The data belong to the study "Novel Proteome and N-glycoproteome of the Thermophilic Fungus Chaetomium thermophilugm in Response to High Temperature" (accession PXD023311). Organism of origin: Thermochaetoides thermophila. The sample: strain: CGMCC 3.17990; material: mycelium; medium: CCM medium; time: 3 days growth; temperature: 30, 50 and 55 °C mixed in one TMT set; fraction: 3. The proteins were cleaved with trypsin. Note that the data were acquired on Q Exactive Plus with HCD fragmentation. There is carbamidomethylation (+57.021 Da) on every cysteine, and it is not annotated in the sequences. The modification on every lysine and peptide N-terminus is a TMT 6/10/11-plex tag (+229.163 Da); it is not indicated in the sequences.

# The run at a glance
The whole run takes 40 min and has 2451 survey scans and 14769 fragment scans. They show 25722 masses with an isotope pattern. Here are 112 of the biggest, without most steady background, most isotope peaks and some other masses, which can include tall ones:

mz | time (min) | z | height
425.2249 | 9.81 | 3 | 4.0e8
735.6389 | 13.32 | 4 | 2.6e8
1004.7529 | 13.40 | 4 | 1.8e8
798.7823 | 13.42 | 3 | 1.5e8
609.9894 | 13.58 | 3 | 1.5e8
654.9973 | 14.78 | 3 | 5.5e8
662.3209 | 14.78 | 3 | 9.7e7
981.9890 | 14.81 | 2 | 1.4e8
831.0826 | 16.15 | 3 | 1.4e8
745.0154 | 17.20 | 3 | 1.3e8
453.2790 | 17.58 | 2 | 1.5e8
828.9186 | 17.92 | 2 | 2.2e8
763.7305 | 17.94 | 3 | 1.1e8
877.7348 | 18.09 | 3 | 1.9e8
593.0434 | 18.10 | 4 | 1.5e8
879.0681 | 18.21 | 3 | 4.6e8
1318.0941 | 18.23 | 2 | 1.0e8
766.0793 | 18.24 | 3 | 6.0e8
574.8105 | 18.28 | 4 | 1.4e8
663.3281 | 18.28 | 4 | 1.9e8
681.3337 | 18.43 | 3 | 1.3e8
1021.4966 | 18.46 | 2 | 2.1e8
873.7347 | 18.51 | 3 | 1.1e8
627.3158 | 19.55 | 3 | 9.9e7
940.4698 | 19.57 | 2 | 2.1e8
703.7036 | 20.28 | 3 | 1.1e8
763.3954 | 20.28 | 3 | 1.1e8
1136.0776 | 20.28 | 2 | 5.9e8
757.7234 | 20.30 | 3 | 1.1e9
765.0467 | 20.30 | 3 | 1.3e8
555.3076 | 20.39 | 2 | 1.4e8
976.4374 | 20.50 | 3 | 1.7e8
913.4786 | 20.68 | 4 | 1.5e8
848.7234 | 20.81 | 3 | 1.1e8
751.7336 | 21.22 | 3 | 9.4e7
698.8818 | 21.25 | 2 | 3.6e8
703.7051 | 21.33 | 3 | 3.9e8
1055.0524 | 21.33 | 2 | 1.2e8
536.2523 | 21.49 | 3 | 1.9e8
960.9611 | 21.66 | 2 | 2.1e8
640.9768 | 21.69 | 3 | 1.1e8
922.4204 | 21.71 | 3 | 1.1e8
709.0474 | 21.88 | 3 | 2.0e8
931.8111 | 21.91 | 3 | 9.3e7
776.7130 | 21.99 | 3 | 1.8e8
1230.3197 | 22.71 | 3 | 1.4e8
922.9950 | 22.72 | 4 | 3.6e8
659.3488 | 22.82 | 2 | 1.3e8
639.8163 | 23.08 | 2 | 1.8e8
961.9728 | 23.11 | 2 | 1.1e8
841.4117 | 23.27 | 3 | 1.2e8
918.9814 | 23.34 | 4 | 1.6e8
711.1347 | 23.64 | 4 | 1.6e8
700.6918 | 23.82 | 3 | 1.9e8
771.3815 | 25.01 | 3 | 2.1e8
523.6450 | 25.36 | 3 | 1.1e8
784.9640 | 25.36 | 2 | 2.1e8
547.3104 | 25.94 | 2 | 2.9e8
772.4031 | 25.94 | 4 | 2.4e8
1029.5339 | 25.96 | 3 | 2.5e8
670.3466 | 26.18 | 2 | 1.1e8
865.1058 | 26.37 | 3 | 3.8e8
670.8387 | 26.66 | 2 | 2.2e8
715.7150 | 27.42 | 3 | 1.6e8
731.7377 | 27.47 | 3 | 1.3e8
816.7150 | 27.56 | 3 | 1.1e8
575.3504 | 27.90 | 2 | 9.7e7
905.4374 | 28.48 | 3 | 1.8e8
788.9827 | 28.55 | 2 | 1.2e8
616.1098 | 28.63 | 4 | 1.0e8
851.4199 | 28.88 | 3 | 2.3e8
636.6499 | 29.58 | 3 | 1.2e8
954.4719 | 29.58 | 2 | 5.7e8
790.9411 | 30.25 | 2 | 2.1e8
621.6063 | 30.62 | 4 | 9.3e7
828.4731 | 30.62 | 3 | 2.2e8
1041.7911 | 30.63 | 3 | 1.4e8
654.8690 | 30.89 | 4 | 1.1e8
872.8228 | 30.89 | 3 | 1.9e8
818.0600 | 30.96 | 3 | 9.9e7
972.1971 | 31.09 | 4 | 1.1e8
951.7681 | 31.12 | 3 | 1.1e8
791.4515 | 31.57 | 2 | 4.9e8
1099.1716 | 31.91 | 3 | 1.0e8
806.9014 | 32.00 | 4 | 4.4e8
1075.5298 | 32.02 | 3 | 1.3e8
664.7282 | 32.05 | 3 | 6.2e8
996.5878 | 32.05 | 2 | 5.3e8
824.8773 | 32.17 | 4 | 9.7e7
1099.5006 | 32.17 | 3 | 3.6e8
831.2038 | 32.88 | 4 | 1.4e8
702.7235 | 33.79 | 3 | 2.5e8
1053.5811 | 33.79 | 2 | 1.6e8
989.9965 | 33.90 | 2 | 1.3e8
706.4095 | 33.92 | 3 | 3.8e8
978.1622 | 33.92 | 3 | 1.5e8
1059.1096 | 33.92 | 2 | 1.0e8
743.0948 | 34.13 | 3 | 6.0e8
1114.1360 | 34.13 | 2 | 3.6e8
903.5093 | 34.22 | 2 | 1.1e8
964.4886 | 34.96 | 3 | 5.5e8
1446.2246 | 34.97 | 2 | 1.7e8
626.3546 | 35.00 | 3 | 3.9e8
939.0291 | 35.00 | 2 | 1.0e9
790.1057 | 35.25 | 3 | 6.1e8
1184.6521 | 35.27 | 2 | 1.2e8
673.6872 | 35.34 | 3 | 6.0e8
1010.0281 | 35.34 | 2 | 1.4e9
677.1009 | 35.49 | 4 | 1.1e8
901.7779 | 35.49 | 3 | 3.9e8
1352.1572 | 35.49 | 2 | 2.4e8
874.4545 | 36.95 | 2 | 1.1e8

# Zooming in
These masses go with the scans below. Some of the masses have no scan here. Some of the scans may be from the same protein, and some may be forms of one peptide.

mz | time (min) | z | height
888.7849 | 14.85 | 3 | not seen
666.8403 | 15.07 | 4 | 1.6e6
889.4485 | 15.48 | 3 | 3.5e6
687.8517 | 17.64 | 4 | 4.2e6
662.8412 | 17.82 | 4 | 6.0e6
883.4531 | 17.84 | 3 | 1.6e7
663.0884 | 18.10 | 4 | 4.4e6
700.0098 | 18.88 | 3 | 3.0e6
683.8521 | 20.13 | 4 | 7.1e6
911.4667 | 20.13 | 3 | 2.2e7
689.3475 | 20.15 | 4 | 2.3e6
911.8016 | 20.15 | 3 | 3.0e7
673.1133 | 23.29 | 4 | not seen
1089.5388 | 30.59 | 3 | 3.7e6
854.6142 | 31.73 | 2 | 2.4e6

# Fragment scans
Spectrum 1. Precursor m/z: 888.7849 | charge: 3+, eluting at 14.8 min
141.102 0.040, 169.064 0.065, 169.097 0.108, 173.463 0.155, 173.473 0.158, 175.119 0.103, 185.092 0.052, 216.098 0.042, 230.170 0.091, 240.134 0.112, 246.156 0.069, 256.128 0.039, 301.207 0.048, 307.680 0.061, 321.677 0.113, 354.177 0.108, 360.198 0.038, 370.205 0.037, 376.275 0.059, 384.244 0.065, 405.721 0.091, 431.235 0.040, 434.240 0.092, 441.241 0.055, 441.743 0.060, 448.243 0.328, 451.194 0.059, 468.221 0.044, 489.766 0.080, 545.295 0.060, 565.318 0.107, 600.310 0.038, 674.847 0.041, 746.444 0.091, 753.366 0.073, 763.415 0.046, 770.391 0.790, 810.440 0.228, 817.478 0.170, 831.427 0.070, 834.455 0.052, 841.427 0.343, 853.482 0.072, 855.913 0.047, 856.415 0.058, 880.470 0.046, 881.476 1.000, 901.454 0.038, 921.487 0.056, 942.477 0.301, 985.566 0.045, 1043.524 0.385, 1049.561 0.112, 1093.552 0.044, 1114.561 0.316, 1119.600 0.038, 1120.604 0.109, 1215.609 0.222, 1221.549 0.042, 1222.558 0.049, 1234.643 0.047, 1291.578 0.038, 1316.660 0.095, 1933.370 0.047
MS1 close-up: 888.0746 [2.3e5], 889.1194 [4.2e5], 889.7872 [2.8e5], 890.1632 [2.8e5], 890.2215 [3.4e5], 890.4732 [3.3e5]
Assignment: AM(ox)PPPAAPAANNTTATTAPNQANAR
Chance of being right: 99%
Also possible: none
Protein: LisH domain-containing protein (CTHT_0047260, G0S9V0, Chaetomium thermophilum)
Matched peaks: 881.476 -> b7 | 770.391 -> y7 | 1043.524 -> y10 | 841.427 -> y8 | 448.243 -> b2 | 1114.561 -> y11 | 942.477 -> y9 | 810.440 -> b6 | 1215.609 -> y12 | 817.478 -> b7-CH4SO | 240.134 -> int. PAA | 1049.561 -> b9 | 1120.604 -> b10 | 169.097 -> int. PA | 354.177 -> int. PAAN | 175.119 -> y1 | 1316.660 -> y13 | 434.240 -> int. PPPAA | 746.444 -> b6-CH4SO | 230.170 -> whole tag | 753.366 -> y7-NH3 | 853.482 -> a7 | 246.156 -> y2 | 384.244 -> b2-CH4SO | 545.295 -> b3 | 301.207 -> b1 | 1234.643 -> b11 | 985.566 -> b9-CH4SO | 468.221 -> int. PAANN | 216.098 -> int. NT | 141.102 -> int. PA-CO | 431.235 -> y4 | 360.198 -> y3

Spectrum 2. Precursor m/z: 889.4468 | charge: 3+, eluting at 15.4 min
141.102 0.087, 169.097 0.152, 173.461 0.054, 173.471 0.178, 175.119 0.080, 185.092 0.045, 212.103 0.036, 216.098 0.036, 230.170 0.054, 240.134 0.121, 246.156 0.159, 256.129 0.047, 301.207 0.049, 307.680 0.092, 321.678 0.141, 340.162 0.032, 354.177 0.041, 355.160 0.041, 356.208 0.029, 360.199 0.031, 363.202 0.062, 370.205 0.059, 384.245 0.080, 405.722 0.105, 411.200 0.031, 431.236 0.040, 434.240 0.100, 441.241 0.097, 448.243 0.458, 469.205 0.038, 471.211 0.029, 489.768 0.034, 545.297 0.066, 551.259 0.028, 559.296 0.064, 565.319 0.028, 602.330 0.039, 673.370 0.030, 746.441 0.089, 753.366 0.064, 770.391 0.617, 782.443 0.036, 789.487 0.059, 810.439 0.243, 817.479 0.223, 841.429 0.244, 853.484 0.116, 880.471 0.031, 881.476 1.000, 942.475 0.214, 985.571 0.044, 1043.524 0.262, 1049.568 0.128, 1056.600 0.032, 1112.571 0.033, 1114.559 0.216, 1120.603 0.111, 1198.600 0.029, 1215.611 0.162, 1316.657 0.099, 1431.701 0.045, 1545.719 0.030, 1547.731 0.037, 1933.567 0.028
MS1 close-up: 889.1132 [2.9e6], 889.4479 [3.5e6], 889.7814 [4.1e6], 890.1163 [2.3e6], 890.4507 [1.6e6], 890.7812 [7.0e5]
Assignment: AM(ox)PPPAAPAANN(deam)TTATTAPNQANAR via the M+1 peak
Chance of being right: 75%
Also possible: AM(ox)PPPAAPAAN(deam)NTTATTAPNQANAR via the M+1 peak (15%)
Protein: LisH domain-containing protein (CTHT_0047260, G0S9V0, Chaetomium thermophilum)
Matched peaks, assuming the first: 881.476 -> b7 | 770.391 -> y7 | 448.243 -> b2 | 1043.524 -> y10 | 841.429 -> y8 | 810.439 -> b6 | 817.479 -> b7-CH4SO | 1114.559 -> y11 | 942.475 -> y9 | 1215.611 -> y12 | 246.156 -> y2 | 169.097 -> int. PA | 1049.568 -> b9 | 240.134 -> int. PAA | 853.484 -> a7 | 1120.603 -> b10 | 434.240 -> int. PPPAA | 1316.657 -> y13 | 746.441 -> b6-CH4SO | 141.102 -> int. PA-CO | 175.119 -> y1 | 384.245 -> b2-CH4SO | 545.297 -> b3 | 559.296 -> y5 | 753.366 -> y7-NH3 | 363.202 -> int. PPPA | 230.170 -> whole tag | 301.207 -> b1 | 985.571 -> b9-CH4SO | 354.177 -> int. PAAN | 431.236 -> y4 | 469.205 -> int. PAANN(deam) | 212.103 -> int. PN | 782.443 -> a6 | 340.162 -> int. PNQ | 1056.600 -> b10-CH4SO | 360.199 -> y3 | 411.200 -> int. APNQ | 1545.719 -> y15

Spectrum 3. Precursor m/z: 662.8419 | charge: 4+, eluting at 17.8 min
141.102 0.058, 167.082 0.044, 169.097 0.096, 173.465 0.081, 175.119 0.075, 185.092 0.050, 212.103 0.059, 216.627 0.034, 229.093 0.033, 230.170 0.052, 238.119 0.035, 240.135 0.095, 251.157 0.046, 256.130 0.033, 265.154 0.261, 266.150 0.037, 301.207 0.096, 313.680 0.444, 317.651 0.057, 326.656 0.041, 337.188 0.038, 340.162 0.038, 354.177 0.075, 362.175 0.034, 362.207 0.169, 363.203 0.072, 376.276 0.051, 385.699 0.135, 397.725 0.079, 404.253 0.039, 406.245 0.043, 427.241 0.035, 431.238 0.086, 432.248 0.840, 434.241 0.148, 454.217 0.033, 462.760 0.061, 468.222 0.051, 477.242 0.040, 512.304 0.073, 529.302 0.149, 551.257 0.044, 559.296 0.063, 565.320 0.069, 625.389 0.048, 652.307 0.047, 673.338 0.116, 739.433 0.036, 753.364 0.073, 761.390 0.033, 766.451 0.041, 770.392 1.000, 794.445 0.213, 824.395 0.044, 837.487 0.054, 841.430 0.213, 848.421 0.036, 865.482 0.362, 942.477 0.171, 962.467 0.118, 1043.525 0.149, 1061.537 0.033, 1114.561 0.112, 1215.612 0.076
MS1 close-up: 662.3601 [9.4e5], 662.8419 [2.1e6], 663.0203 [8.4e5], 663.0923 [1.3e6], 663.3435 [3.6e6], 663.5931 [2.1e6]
Against scan 1, this peptide measures about 15.99 Da lighter. Shared peaks include scan 1's y1, y4, y7, y8, y9, y10, y11 and y12. Shifted by that mass: scan 1's b2 to 432.248, b3 to 529.302, b6 to 794.445, b7 to 865.482.
Assignment: AMPPPAAPAANNTTATTAPNQANAR
Chance of being right: 99%
Also possible: none
Protein: LisH domain-containing protein (CTHT_0047260, G0S9V0, Chaetomium thermophilum)
Matched peaks: 770.392 -> y7 | 432.248 -> b2 | 865.482 -> b7 | 794.445 -> b6 | 841.430 -> y8 | 942.477 -> y9 | 1043.525 -> y10 | 529.302 -> b3 | 434.241 -> int. PPPAA | 385.699 -> y7++ | 673.338 -> y6 | 1114.561 -> y11 | 169.097 -> int. PA | 301.207 -> b1 | 240.135 -> int. PAA | 431.238 -> y4 | 1215.612 -> y12 | 175.119 -> y1 | 354.177 -> int. PAAN | 753.364 -> y7-NH3 | 363.203 -> int. PPPA | 559.296 -> y5 | 212.103 -> int. PN | 141.102 -> int. PA-CO | 837.487 -> a7 | 230.170 -> whole tag | 468.222 -> int. PAANN | 824.395 -> y8-NH3 | 766.451 -> a6 | 404.253 -> a2 | 337.188 -> int. PPAA | 340.162 -> int. PNQ | 266.150 -> int. PPA | 229.093 -> int. NN

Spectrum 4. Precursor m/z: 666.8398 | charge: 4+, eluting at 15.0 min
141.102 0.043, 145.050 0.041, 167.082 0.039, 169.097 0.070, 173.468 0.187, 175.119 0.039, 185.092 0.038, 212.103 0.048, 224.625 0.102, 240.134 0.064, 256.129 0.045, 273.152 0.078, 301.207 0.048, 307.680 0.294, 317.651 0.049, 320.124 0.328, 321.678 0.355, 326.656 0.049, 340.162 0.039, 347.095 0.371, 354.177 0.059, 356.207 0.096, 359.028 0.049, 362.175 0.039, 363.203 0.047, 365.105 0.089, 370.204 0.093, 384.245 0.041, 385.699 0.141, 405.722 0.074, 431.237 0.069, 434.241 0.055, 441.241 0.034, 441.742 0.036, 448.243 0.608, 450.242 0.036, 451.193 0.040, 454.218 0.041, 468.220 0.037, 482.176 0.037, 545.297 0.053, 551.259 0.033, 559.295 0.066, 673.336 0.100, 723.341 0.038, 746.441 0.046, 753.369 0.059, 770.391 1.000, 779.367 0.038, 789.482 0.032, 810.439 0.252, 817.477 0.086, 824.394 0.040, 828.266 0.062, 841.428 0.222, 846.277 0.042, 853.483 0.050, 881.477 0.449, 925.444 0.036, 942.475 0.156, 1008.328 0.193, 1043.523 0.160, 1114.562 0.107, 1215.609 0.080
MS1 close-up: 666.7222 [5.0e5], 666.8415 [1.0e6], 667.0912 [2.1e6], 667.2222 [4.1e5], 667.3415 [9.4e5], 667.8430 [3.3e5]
Same neutral mass as scan 1, at another charge and at about the same time. The peaks in common include that scan's y1, y4, y7, y8, y9, y10, y11 and y12.
Assignment: AM(ox)PPPAAPAANNTTATTAPNQANAR
Chance of being right: 99%
Also possible: none
Protein: LisH domain-containing protein (CTHT_0047260, G0S9V0, Chaetomium thermophilum)
Matched peaks: 770.391 -> y7 | 448.243 -> b2 | 881.477 -> b7 | 810.439 -> b6 | 841.428 -> y8 | 1043.523 -> y10 | 942.475 -> y9 | 385.699 -> y7++ | 1114.562 -> y11 | 673.336 -> y6 | 817.477 -> b7-CH4SO | 1215.609 -> y12 | 169.097 -> int. PA | 431.237 -> y4 | 559.295 -> y5 | 240.134 -> int. PAA | 354.177 -> int. PAAN | 753.369 -> y7-NH3 | 434.241 -> int. PPPAA | 545.297 -> b3 | 853.483 -> a7 | 212.103 -> int. PN | 301.207 -> b1 | 363.203 -> int. PPPA | 746.441 -> b6-CH4SO | 141.102 -> int. PA-CO | 384.245 -> b2-CH4SO | 824.394 -> y8-NH3 | 340.162 -> int. PNQ | 175.119 -> y1 | 468.220 -> int. PAANN | 925.444 -> y9-NH3

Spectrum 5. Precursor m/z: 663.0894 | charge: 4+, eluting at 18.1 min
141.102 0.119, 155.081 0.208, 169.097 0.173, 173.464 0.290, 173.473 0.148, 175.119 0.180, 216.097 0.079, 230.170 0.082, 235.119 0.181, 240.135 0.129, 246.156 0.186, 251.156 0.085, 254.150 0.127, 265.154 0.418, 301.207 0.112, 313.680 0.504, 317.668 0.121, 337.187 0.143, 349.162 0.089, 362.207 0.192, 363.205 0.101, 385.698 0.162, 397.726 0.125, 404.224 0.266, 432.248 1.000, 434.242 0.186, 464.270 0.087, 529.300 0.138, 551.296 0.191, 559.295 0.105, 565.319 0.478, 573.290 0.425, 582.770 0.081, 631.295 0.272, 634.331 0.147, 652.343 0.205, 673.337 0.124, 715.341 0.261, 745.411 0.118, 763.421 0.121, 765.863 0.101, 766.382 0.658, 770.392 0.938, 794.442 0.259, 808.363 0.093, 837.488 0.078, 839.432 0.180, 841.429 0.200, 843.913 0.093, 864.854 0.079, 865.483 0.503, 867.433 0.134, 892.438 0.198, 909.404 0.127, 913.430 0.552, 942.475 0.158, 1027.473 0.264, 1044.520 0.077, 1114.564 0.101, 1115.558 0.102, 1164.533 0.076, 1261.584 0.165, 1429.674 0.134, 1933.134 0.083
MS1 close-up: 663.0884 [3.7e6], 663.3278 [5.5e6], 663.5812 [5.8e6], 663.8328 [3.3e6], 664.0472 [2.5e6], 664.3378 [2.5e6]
Assignment: AMPPPAAPAANNTTATTAPNQANAR via the M+1 peak
Chance of being right: 90%
Also possible: none
Protein: LisH domain-containing protein (CTHT_0047260, G0S9V0, Chaetomium thermophilum)
Matched peaks: 432.248 -> b2 | 770.392 -> y7 | 865.483 -> b7 | 794.442 -> b6 | 841.429 -> y8 | 892.438 -> y18++ | 246.156 -> y2 | 434.242 -> int. PPPAA | 175.119 -> y1 | 385.698 -> y7++ | 942.475 -> y9 | 337.187 -> int. PPAA | 529.300 -> b3 | 240.135 -> int. PAA | 673.337 -> y6 | 301.207 -> b1 | 559.295 -> y5 | 1115.558 -> y11 isotope | 1114.564 -> y11 | 363.205 -> int. PPPA | 843.913 -> y17++ | 230.170 -> whole tag | 837.488 -> a7

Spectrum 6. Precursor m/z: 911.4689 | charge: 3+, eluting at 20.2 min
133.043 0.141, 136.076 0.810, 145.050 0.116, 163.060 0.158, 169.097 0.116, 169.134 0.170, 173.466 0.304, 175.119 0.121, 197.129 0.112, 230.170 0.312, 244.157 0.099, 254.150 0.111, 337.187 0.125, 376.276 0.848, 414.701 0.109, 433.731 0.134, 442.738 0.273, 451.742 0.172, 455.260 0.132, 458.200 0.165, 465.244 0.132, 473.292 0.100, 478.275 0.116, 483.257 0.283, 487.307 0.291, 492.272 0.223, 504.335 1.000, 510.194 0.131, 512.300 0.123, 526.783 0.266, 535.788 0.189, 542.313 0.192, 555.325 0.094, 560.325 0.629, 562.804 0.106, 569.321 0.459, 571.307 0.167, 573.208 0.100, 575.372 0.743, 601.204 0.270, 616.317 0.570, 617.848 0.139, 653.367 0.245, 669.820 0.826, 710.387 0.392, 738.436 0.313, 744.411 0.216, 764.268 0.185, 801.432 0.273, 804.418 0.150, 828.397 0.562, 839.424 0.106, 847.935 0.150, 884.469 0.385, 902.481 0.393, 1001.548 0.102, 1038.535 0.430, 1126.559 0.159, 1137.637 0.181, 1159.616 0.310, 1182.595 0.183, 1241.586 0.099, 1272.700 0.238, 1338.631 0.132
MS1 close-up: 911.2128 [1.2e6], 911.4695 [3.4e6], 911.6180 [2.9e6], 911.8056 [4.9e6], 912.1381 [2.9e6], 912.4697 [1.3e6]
Assignment: RPGQQLNNPANMGSPLPDGAGQQR
Chance of being right: 98%
Also possible: none
Protein: LisH domain-containing protein (CTHT_0047260, G0S9V0, Chaetomium thermophilum)
Matched peaks: 616.317 -> y6 | 828.397 -> y8 | 569.321 -> b8++ | 1038.535 -> y10 | 710.387 -> b11++ | 230.170 -> whole tag | 653.367 -> b10++ | 1182.595 -> y12 | 1137.637 -> b8 | 847.935 -> b14++ | 804.418 -> b13++ | 617.848 -> b9++ | 512.300 -> b7++ | 175.119 -> y1 | 414.701 -> y8++ | 839.424 -> b14-NH3++

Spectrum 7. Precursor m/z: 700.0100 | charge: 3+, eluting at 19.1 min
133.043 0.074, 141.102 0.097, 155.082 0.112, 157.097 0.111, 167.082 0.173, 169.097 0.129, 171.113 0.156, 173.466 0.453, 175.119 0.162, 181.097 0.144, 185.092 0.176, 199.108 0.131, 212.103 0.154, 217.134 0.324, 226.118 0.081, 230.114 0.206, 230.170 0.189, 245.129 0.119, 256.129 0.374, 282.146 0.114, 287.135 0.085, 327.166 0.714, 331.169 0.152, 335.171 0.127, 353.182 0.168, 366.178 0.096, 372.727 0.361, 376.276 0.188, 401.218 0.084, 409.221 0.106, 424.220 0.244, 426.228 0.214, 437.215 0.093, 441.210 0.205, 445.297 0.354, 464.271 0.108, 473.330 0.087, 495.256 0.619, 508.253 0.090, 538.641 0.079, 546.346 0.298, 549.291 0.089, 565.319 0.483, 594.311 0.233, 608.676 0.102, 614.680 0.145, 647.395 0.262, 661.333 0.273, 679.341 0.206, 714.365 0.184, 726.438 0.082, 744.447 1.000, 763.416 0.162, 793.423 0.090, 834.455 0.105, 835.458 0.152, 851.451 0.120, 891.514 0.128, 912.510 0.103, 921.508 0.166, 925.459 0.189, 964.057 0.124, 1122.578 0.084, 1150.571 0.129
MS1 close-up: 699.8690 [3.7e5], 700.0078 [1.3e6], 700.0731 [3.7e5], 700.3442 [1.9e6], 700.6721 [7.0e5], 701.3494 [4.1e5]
Assignment: TDGPGGPGGPGAPGGPGAAPGGPN
Chance of being right: 75%
Also possible: none
Protein: LisH domain-containing protein (CTHT_0047260, G0S9V0, Chaetomium thermophilum), if the peptide is right
Matched peaks: 230.114 -> y2 | 441.210 -> y5 | 925.459 -> b9 | 230.170 -> whole tag | 714.365 -> b6 | 212.103 -> y2-H2O | 1150.571 -> b12 | 287.135 -> y3 | 1122.578 -> a12

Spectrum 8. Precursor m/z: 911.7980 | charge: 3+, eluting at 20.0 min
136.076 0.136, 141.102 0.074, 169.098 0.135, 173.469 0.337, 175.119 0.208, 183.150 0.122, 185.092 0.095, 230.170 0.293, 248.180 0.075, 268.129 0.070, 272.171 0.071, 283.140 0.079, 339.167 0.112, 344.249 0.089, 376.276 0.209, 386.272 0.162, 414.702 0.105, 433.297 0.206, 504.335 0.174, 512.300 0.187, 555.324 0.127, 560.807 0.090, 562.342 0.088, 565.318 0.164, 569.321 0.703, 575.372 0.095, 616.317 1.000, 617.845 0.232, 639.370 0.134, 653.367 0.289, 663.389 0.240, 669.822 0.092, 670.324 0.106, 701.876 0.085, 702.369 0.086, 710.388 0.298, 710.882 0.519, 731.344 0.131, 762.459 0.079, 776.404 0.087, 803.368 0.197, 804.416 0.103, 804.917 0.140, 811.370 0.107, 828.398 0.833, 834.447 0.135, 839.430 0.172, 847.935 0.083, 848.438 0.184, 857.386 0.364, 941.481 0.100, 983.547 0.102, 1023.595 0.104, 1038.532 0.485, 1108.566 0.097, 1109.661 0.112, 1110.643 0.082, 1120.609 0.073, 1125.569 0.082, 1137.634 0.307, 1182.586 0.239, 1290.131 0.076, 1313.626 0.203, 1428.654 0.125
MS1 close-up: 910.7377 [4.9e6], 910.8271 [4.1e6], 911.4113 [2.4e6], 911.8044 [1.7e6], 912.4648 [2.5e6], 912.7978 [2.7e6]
Compared with scan 6, the neutral mass is about 0.99 Da heavier. The peaks in common include that scan's b9++, b10++, y1, y6, y8, y8++, y10 and y12. Moved by the same mass, divided by the ion's charge: scan 6's b11++ to 710.882, b13++ to 804.917.
Assignment: RPGQQLNNPAN(deam)MGSPLPDGAGQQR
Chance of being right: 90%
Also possible: RPGQQLNNPANMGSPLPDGAGQQR via the M+1 peak (10%)
Either deamidation, or the instrument picked a heavier isotope.
Protein: LisH domain-containing protein (CTHT_0047260, G0S9V0, Chaetomium thermophilum)
Matched peaks, assuming the first: 616.317 -> y6 | 828.398 -> y8 | 569.321 -> b8++ | 710.882 -> b11++ | 1038.532 -> y10 | 1137.634 -> b8 | 230.170 -> whole tag | 653.367 -> b10++ | 1182.586 -> y12 | 617.845 -> b9++ | 175.119 -> y1 | 1313.626 -> y13 | 512.300 -> b7++ | 839.430 -> b14-H2O++ | 386.272 -> b1 | 804.917 -> b13++ | 169.098 -> int. PA | 731.344 -> y7 | 1428.654 -> y14 | 811.370 -> y8-NH3 | 414.702 -> y8++ | 1023.595 -> b7 | 941.481 -> y9 | 185.092 -> int. SP | 560.807 -> b8-NH3++ | 776.404 -> b12++ | 702.369 -> b11-NH3++ | 701.876 -> b11-H2O++ | 1125.569 -> y11 | 283.140 -> int. PGQ | 141.102 -> int. PA-CO | 1120.609 -> b8-NH3

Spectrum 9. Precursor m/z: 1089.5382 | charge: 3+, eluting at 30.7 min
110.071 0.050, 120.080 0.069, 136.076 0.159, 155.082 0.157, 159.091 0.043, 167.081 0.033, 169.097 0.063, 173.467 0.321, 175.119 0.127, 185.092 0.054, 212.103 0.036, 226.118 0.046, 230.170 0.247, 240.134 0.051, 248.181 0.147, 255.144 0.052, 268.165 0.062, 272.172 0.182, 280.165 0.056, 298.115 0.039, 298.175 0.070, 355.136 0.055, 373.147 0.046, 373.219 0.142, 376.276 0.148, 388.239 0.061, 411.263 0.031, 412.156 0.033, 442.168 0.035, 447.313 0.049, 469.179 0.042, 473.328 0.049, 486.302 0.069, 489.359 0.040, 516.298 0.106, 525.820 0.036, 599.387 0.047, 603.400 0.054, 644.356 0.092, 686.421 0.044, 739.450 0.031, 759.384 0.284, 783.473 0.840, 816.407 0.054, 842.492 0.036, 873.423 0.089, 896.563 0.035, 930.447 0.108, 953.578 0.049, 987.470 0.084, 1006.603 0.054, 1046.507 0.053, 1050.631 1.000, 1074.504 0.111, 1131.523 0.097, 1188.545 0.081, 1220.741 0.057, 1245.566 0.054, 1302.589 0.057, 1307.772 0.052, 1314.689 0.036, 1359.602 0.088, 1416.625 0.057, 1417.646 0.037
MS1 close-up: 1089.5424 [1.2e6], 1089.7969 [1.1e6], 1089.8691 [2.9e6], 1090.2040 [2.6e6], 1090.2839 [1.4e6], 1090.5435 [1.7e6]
Assignment: SAQQDGGGGSGGGGGGGGGGSGGGGSGLPGLPSIITPR
Chance of being right: 99%
Also possible: none
Protein: Serine/threonine-protein phosphatase (CTHT_0032390, G0S563, Chaetomium thermophilum)
Matched peaks: 1050.631 -> y10 | 783.473 -> y7 | 759.384 -> b5 | 230.170 -> whole tag | 272.172 -> y2 | 155.082 -> int. PG | 373.219 -> y3 | 175.119 -> y1 | 1074.504 -> b10 | 930.447 -> b8 | 516.298 -> b3 | 1131.523 -> b11 | 644.356 -> b4 | 873.423 -> b7 | 1359.602 -> b15 | 987.470 -> b9 | 1188.545 -> b12 | 298.175 -> int. LPS | 486.302 -> y4 | 268.165 -> int. GLP | 388.239 -> b2 | 1416.625 -> b16 | 1220.741 -> y12 | 1302.589 -> b14 | 280.165 -> int. LPS-H2O | 816.407 -> b6 | 1245.566 -> b13 | 185.092 -> int. PS | 1046.507 -> a10 | 1307.772 -> y13 | 255.144 -> y2-NH3 | 953.578 -> y9 | 599.387 -> y5 | 686.421 -> y6 | 525.820 -> y10++ | 896.563 -> y8 | 167.081 -> int. PS-H2O | 411.263 -> int. LPSI

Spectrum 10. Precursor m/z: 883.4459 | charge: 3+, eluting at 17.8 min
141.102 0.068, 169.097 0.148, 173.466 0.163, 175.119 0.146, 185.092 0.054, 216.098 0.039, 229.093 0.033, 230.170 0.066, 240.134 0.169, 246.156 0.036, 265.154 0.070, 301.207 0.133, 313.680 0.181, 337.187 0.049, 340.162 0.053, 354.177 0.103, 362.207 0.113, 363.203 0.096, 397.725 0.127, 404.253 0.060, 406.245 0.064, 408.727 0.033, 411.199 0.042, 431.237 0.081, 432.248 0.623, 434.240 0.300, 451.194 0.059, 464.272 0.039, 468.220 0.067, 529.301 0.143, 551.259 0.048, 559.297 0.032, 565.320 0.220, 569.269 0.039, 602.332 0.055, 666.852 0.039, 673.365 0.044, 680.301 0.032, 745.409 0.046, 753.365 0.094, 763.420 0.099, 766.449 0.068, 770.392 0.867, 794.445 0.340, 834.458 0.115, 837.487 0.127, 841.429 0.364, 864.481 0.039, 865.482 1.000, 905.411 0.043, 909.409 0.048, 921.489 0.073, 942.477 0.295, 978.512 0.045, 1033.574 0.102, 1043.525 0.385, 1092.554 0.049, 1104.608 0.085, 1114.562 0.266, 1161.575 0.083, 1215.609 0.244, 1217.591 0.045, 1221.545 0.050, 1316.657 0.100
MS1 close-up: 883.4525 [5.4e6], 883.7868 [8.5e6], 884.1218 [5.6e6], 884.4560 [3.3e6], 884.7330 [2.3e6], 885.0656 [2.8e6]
The same neutral mass as scan 3, at another charge and at about the same time. Shared peaks include that scan's y4, y5, y7, y8, y9, y10, y11 and y12.
Assignment: AMPPPAAPAANNTTATTAPNQANAR
Chance of being right: 90%
Also possible: none
Protein: LisH domain-containing protein (CTHT_0047260, G0S9V0, Chaetomium thermophilum)
Matched peaks: 865.482 -> b7 | 770.392 -> y7 | 432.248 -> b2 | 1043.525 -> y10 | 841.429 -> y8 | 794.445 -> b6 | 434.240 -> int. PPPAA | 942.477 -> y9 | 1114.562 -> y11 | 1215.609 -> y12 | 240.134 -> int. PAA | 169.097 -> int. PA | 175.119 -> y1 | 529.301 -> b3 | 301.207 -> b1 | 837.487 -> a7 | 354.177 -> int. PAAN | 1033.574 -> b9 | 1316.657 -> y13 | 363.203 -> int. PPPA | 753.365 -> y7-NH3 | 1104.608 -> b10 | 431.237 -> y4 | 141.102 -> int. PA-CO | 766.449 -> a6 | 468.220 -> int. PAANN | 230.170 -> whole tag | 404.253 -> a2 | 340.162 -> int. PNQ | 337.187 -> int. PPAA | 411.199 -> int. APNQ | 216.098 -> int. NT | 569.269 -> int. PAANNT | 246.156 -> y2 | 229.093 -> int. NN | 559.297 -> y5

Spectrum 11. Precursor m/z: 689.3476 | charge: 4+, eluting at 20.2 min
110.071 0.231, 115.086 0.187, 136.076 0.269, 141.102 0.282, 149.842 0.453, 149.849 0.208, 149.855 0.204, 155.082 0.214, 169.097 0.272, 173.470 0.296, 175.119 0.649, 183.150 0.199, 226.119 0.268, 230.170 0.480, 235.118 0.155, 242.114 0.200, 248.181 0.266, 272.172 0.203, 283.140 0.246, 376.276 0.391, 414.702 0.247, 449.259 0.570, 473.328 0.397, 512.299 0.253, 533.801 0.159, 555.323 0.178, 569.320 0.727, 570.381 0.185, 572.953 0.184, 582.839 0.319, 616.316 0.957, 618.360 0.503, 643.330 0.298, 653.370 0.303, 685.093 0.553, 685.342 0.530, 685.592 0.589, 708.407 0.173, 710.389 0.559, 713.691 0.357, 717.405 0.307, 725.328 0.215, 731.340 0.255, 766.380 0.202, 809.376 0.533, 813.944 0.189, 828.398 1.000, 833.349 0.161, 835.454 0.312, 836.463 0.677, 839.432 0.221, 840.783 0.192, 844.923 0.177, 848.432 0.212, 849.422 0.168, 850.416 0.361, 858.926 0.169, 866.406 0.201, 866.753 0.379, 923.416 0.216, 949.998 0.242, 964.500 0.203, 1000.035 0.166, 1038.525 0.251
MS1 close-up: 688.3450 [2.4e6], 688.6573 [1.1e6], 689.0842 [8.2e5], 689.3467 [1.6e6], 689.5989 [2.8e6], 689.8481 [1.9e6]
Assignment: no peptide assigned

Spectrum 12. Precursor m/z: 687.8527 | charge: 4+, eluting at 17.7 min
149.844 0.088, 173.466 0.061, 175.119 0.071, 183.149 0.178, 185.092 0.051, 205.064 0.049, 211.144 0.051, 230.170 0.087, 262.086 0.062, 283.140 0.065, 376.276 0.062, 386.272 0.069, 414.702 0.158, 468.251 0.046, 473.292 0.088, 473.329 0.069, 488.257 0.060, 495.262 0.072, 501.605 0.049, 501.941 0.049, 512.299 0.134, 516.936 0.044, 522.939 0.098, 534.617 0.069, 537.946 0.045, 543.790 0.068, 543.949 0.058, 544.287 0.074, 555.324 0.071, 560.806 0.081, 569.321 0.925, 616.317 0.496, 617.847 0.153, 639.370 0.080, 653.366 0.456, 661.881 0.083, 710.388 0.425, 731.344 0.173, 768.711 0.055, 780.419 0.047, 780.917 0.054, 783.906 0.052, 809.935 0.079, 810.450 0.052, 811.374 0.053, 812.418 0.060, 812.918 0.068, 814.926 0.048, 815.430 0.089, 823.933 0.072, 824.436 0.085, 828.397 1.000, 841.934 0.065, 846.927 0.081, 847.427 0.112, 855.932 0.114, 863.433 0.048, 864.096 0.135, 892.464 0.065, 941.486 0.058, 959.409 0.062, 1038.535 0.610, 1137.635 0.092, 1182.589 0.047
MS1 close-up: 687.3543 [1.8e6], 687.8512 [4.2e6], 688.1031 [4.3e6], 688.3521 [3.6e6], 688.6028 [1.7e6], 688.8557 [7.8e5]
Relative to scan 6, the neutral mass is about 16.00 Da heavier. Recurring here: scan 6's b10++, b11++, y1, y6, y8, y8++, y10 and y12. Shifted by that mass, divided by the ion's charge: scan 6's b13++ to 812.418, b14++ to 855.932.
Assignment: RPGQQLNNPANM(ox)GSPLPDGAGQQR
Chance of being right: 99%
Also possible: none
Protein: LisH domain-containing protein (CTHT_0047260, G0S9V0, Chaetomium thermophilum)
Matched peaks: 828.397 -> y8 | 569.321 -> b8++ | 1038.535 -> y10 | 616.317 -> y6 | 653.366 -> b10++ | 710.388 -> b11++ | 183.149 -> int. PL-CO | 731.344 -> y7 | 414.702 -> y8++ | 617.847 -> b9++ | 512.299 -> b7++ | 855.932 -> b14++ | 847.427 -> b14-H2O++ isotope | 1137.635 -> b8 | 230.170 -> whole tag | 560.806 -> b8-NH3++ | 846.927 -> b14-H2O++ | 175.119 -> y1 | 386.272 -> b1 | 812.918 -> b13++ isotope | 283.140 -> int. PGQ | 262.086 -> int. NM(ox) | 812.418 -> b13++ | 488.257 -> y4 | 941.486 -> y9 | 811.374 -> y8-NH3 | 783.906 -> b12++ | 211.144 -> int. PL | 185.092 -> int. SP | 205.064 -> int. M(ox)G | 1182.589 -> y12

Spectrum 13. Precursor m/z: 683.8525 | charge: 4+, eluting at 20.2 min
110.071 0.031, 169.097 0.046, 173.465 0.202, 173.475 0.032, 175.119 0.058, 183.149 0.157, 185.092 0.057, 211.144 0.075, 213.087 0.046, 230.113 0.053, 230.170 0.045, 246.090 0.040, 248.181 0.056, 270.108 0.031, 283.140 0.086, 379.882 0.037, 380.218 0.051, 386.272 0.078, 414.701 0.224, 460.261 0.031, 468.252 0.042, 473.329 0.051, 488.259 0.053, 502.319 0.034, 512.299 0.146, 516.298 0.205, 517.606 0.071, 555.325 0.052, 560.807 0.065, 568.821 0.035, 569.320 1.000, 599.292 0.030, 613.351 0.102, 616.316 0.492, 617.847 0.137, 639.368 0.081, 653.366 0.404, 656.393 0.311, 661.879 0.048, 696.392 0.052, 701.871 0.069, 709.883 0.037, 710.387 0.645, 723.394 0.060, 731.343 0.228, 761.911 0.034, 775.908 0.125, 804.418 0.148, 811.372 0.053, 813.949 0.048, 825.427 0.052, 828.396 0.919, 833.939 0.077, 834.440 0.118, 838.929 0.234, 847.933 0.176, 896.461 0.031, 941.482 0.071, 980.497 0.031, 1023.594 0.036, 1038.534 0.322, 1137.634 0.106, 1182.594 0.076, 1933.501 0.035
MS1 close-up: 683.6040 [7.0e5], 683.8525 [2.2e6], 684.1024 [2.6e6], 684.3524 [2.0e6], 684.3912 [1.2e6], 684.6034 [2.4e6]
The same neutral mass as scan 6, at another charge and at about the same time. Shared peaks include that scan's b13++, b14++, y1, y6, y8, y8++, y10 and y12.
Assignment: RPGQQLNNPANMGSPLPDGAGQQR
Chance of being right: 99%
Also possible: none
Protein: LisH domain-containing protein (CTHT_0047260, G0S9V0, Chaetomium thermophilum)
Matched peaks: 569.320 -> b8++ | 828.396 -> y8 | 710.387 -> b11++ | 616.316 -> y6 | 653.366 -> b10++ | 1038.534 -> y10 | 838.929 -> b14-H2O++ | 731.343 -> y7 | 414.701 -> y8++ | 847.933 -> b14++ | 183.149 -> int. PL-CO | 804.418 -> b13++ | 512.299 -> b7++ | 617.847 -> b9++ | 775.908 -> b12++ | 1137.634 -> b8 | 283.140 -> int. PGQ | 386.272 -> b1 | 1182.594 -> y12 | 211.144 -> int. PL | 941.482 -> y9 | 701.871 -> b11-NH3++ | 560.807 -> b8-NH3++ | 175.119 -> y1 | 185.092 -> int. SP | 811.372 -> y8-NH3 | 488.259 -> y4 | 213.087 -> int. PD | 169.097 -> int. PA | 230.170 -> whole tag | 246.090 -> int. NM | 1023.594 -> b7 | 270.108 -> int. PDG | 896.461 -> b15++ | 599.292 -> y6-NH3

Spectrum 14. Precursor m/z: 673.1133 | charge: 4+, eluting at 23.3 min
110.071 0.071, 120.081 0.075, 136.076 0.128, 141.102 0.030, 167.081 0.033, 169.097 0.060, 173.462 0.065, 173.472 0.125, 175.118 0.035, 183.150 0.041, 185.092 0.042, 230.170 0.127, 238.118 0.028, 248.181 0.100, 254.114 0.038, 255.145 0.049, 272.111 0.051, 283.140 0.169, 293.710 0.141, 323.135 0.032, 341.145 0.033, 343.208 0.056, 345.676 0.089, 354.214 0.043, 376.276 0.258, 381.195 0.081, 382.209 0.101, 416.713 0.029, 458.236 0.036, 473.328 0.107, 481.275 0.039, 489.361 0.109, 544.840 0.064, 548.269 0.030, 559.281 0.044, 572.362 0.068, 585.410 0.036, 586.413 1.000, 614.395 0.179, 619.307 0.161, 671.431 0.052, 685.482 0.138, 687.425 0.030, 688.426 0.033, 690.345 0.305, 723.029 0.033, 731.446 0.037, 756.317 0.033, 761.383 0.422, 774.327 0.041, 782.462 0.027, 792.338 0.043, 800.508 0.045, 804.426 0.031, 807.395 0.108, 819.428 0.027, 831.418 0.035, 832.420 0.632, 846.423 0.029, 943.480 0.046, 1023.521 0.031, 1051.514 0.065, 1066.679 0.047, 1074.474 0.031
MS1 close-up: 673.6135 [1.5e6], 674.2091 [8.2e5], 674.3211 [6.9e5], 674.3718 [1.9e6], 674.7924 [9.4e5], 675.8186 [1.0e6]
Assignment: CASAAAAPSSSSSSTAPANVVPIK
Chance of being right: 90%
Also possible: none
Protein: Acetyl-CoA hydrolase (CTHT_0015140, G0S1X1, Chaetomium thermophilum)
Matched peaks: 586.413 -> y3 | 832.420 -> b7 | 761.383 -> b6 | 690.345 -> b5 | 376.276 -> y1 | 283.140 -> int. PAN | 619.307 -> b4 | 293.710 -> y3++ | 685.482 -> y4 | 230.170 -> whole tag | 489.361 -> y2 | 382.209 -> int. PANV | 169.097 -> int. AP | 1066.679 -> y8 | 185.092 -> int. PS | 481.275 -> int. PANVV | 167.081 -> int. PS-H2O | 804.426 -> a7 | 141.102 -> int. AP-CO | 548.269 -> b3

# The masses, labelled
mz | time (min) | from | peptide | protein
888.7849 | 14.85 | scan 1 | AM(ox)PPPAAPAANNTTATTAPNQANAR | LisH domain-containing protein (G0S9V0)
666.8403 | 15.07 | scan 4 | AM(ox)PPPAAPAANNTTATTAPNQANAR | LisH domain-containing protein (G0S9V0)
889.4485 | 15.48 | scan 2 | AM(ox)PPPAAPAANN(deam)TTATTAPNQANAR via the M+1 peak (uncertain) | LisH domain-containing protein (G0S9V0)
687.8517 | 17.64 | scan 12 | RPGQQLNNPANM(ox)GSPLPDGAGQQR | LisH domain-containing protein (G0S9V0)
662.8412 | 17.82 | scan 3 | AMPPPAAPAANNTTATTAPNQANAR | LisH domain-containing protein (G0S9V0)
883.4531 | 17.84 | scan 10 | AMPPPAAPAANNTTATTAPNQANAR | LisH domain-containing protein (G0S9V0)
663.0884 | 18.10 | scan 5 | AMPPPAAPAANNTTATTAPNQANAR via the M+1 peak | LisH domain-containing protein (G0S9V0)
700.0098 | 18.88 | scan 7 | TDGPGGPGGPGAPGGPGAAPGGPN (uncertain) | LisH domain-containing protein (G0S9V0), if the peptide is right
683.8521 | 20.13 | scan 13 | RPGQQLNNPANMGSPLPDGAGQQR | LisH domain-containing protein (G0S9V0)
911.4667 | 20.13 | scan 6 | RPGQQLNNPANMGSPLPDGAGQQR | LisH domain-containing protein (G0S9V0)
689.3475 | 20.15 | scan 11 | no label | -
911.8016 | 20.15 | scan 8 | RPGQQLNNPAN(deam)MGSPLPDGAGQQR | LisH domain-containing protein (G0S9V0)
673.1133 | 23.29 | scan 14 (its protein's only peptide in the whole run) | CASAAAAPSSSSSSTAPANVVPIK | Acetyl-CoA hydrolase (G0S1X1) (rests on one peptide)
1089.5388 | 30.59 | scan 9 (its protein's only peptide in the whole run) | SAQQDGGGGSGGGGGGGGGGSGGGGSGLPGLPSIITPR | Serine/threonine-protein phosphatase (G0S563) (rests on one peptide)
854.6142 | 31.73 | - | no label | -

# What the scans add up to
- Scans 1, 2, 3, 4, 5, 6, 8, 10, 12 and 13: 2 peptides of LisH domain-containing protein (CTHT_0047260, G0S9V0, Chaetomium thermophilum). These scans cover residues 502-525 and 627-651 of its 849 residues. Scan 7 may belong here too.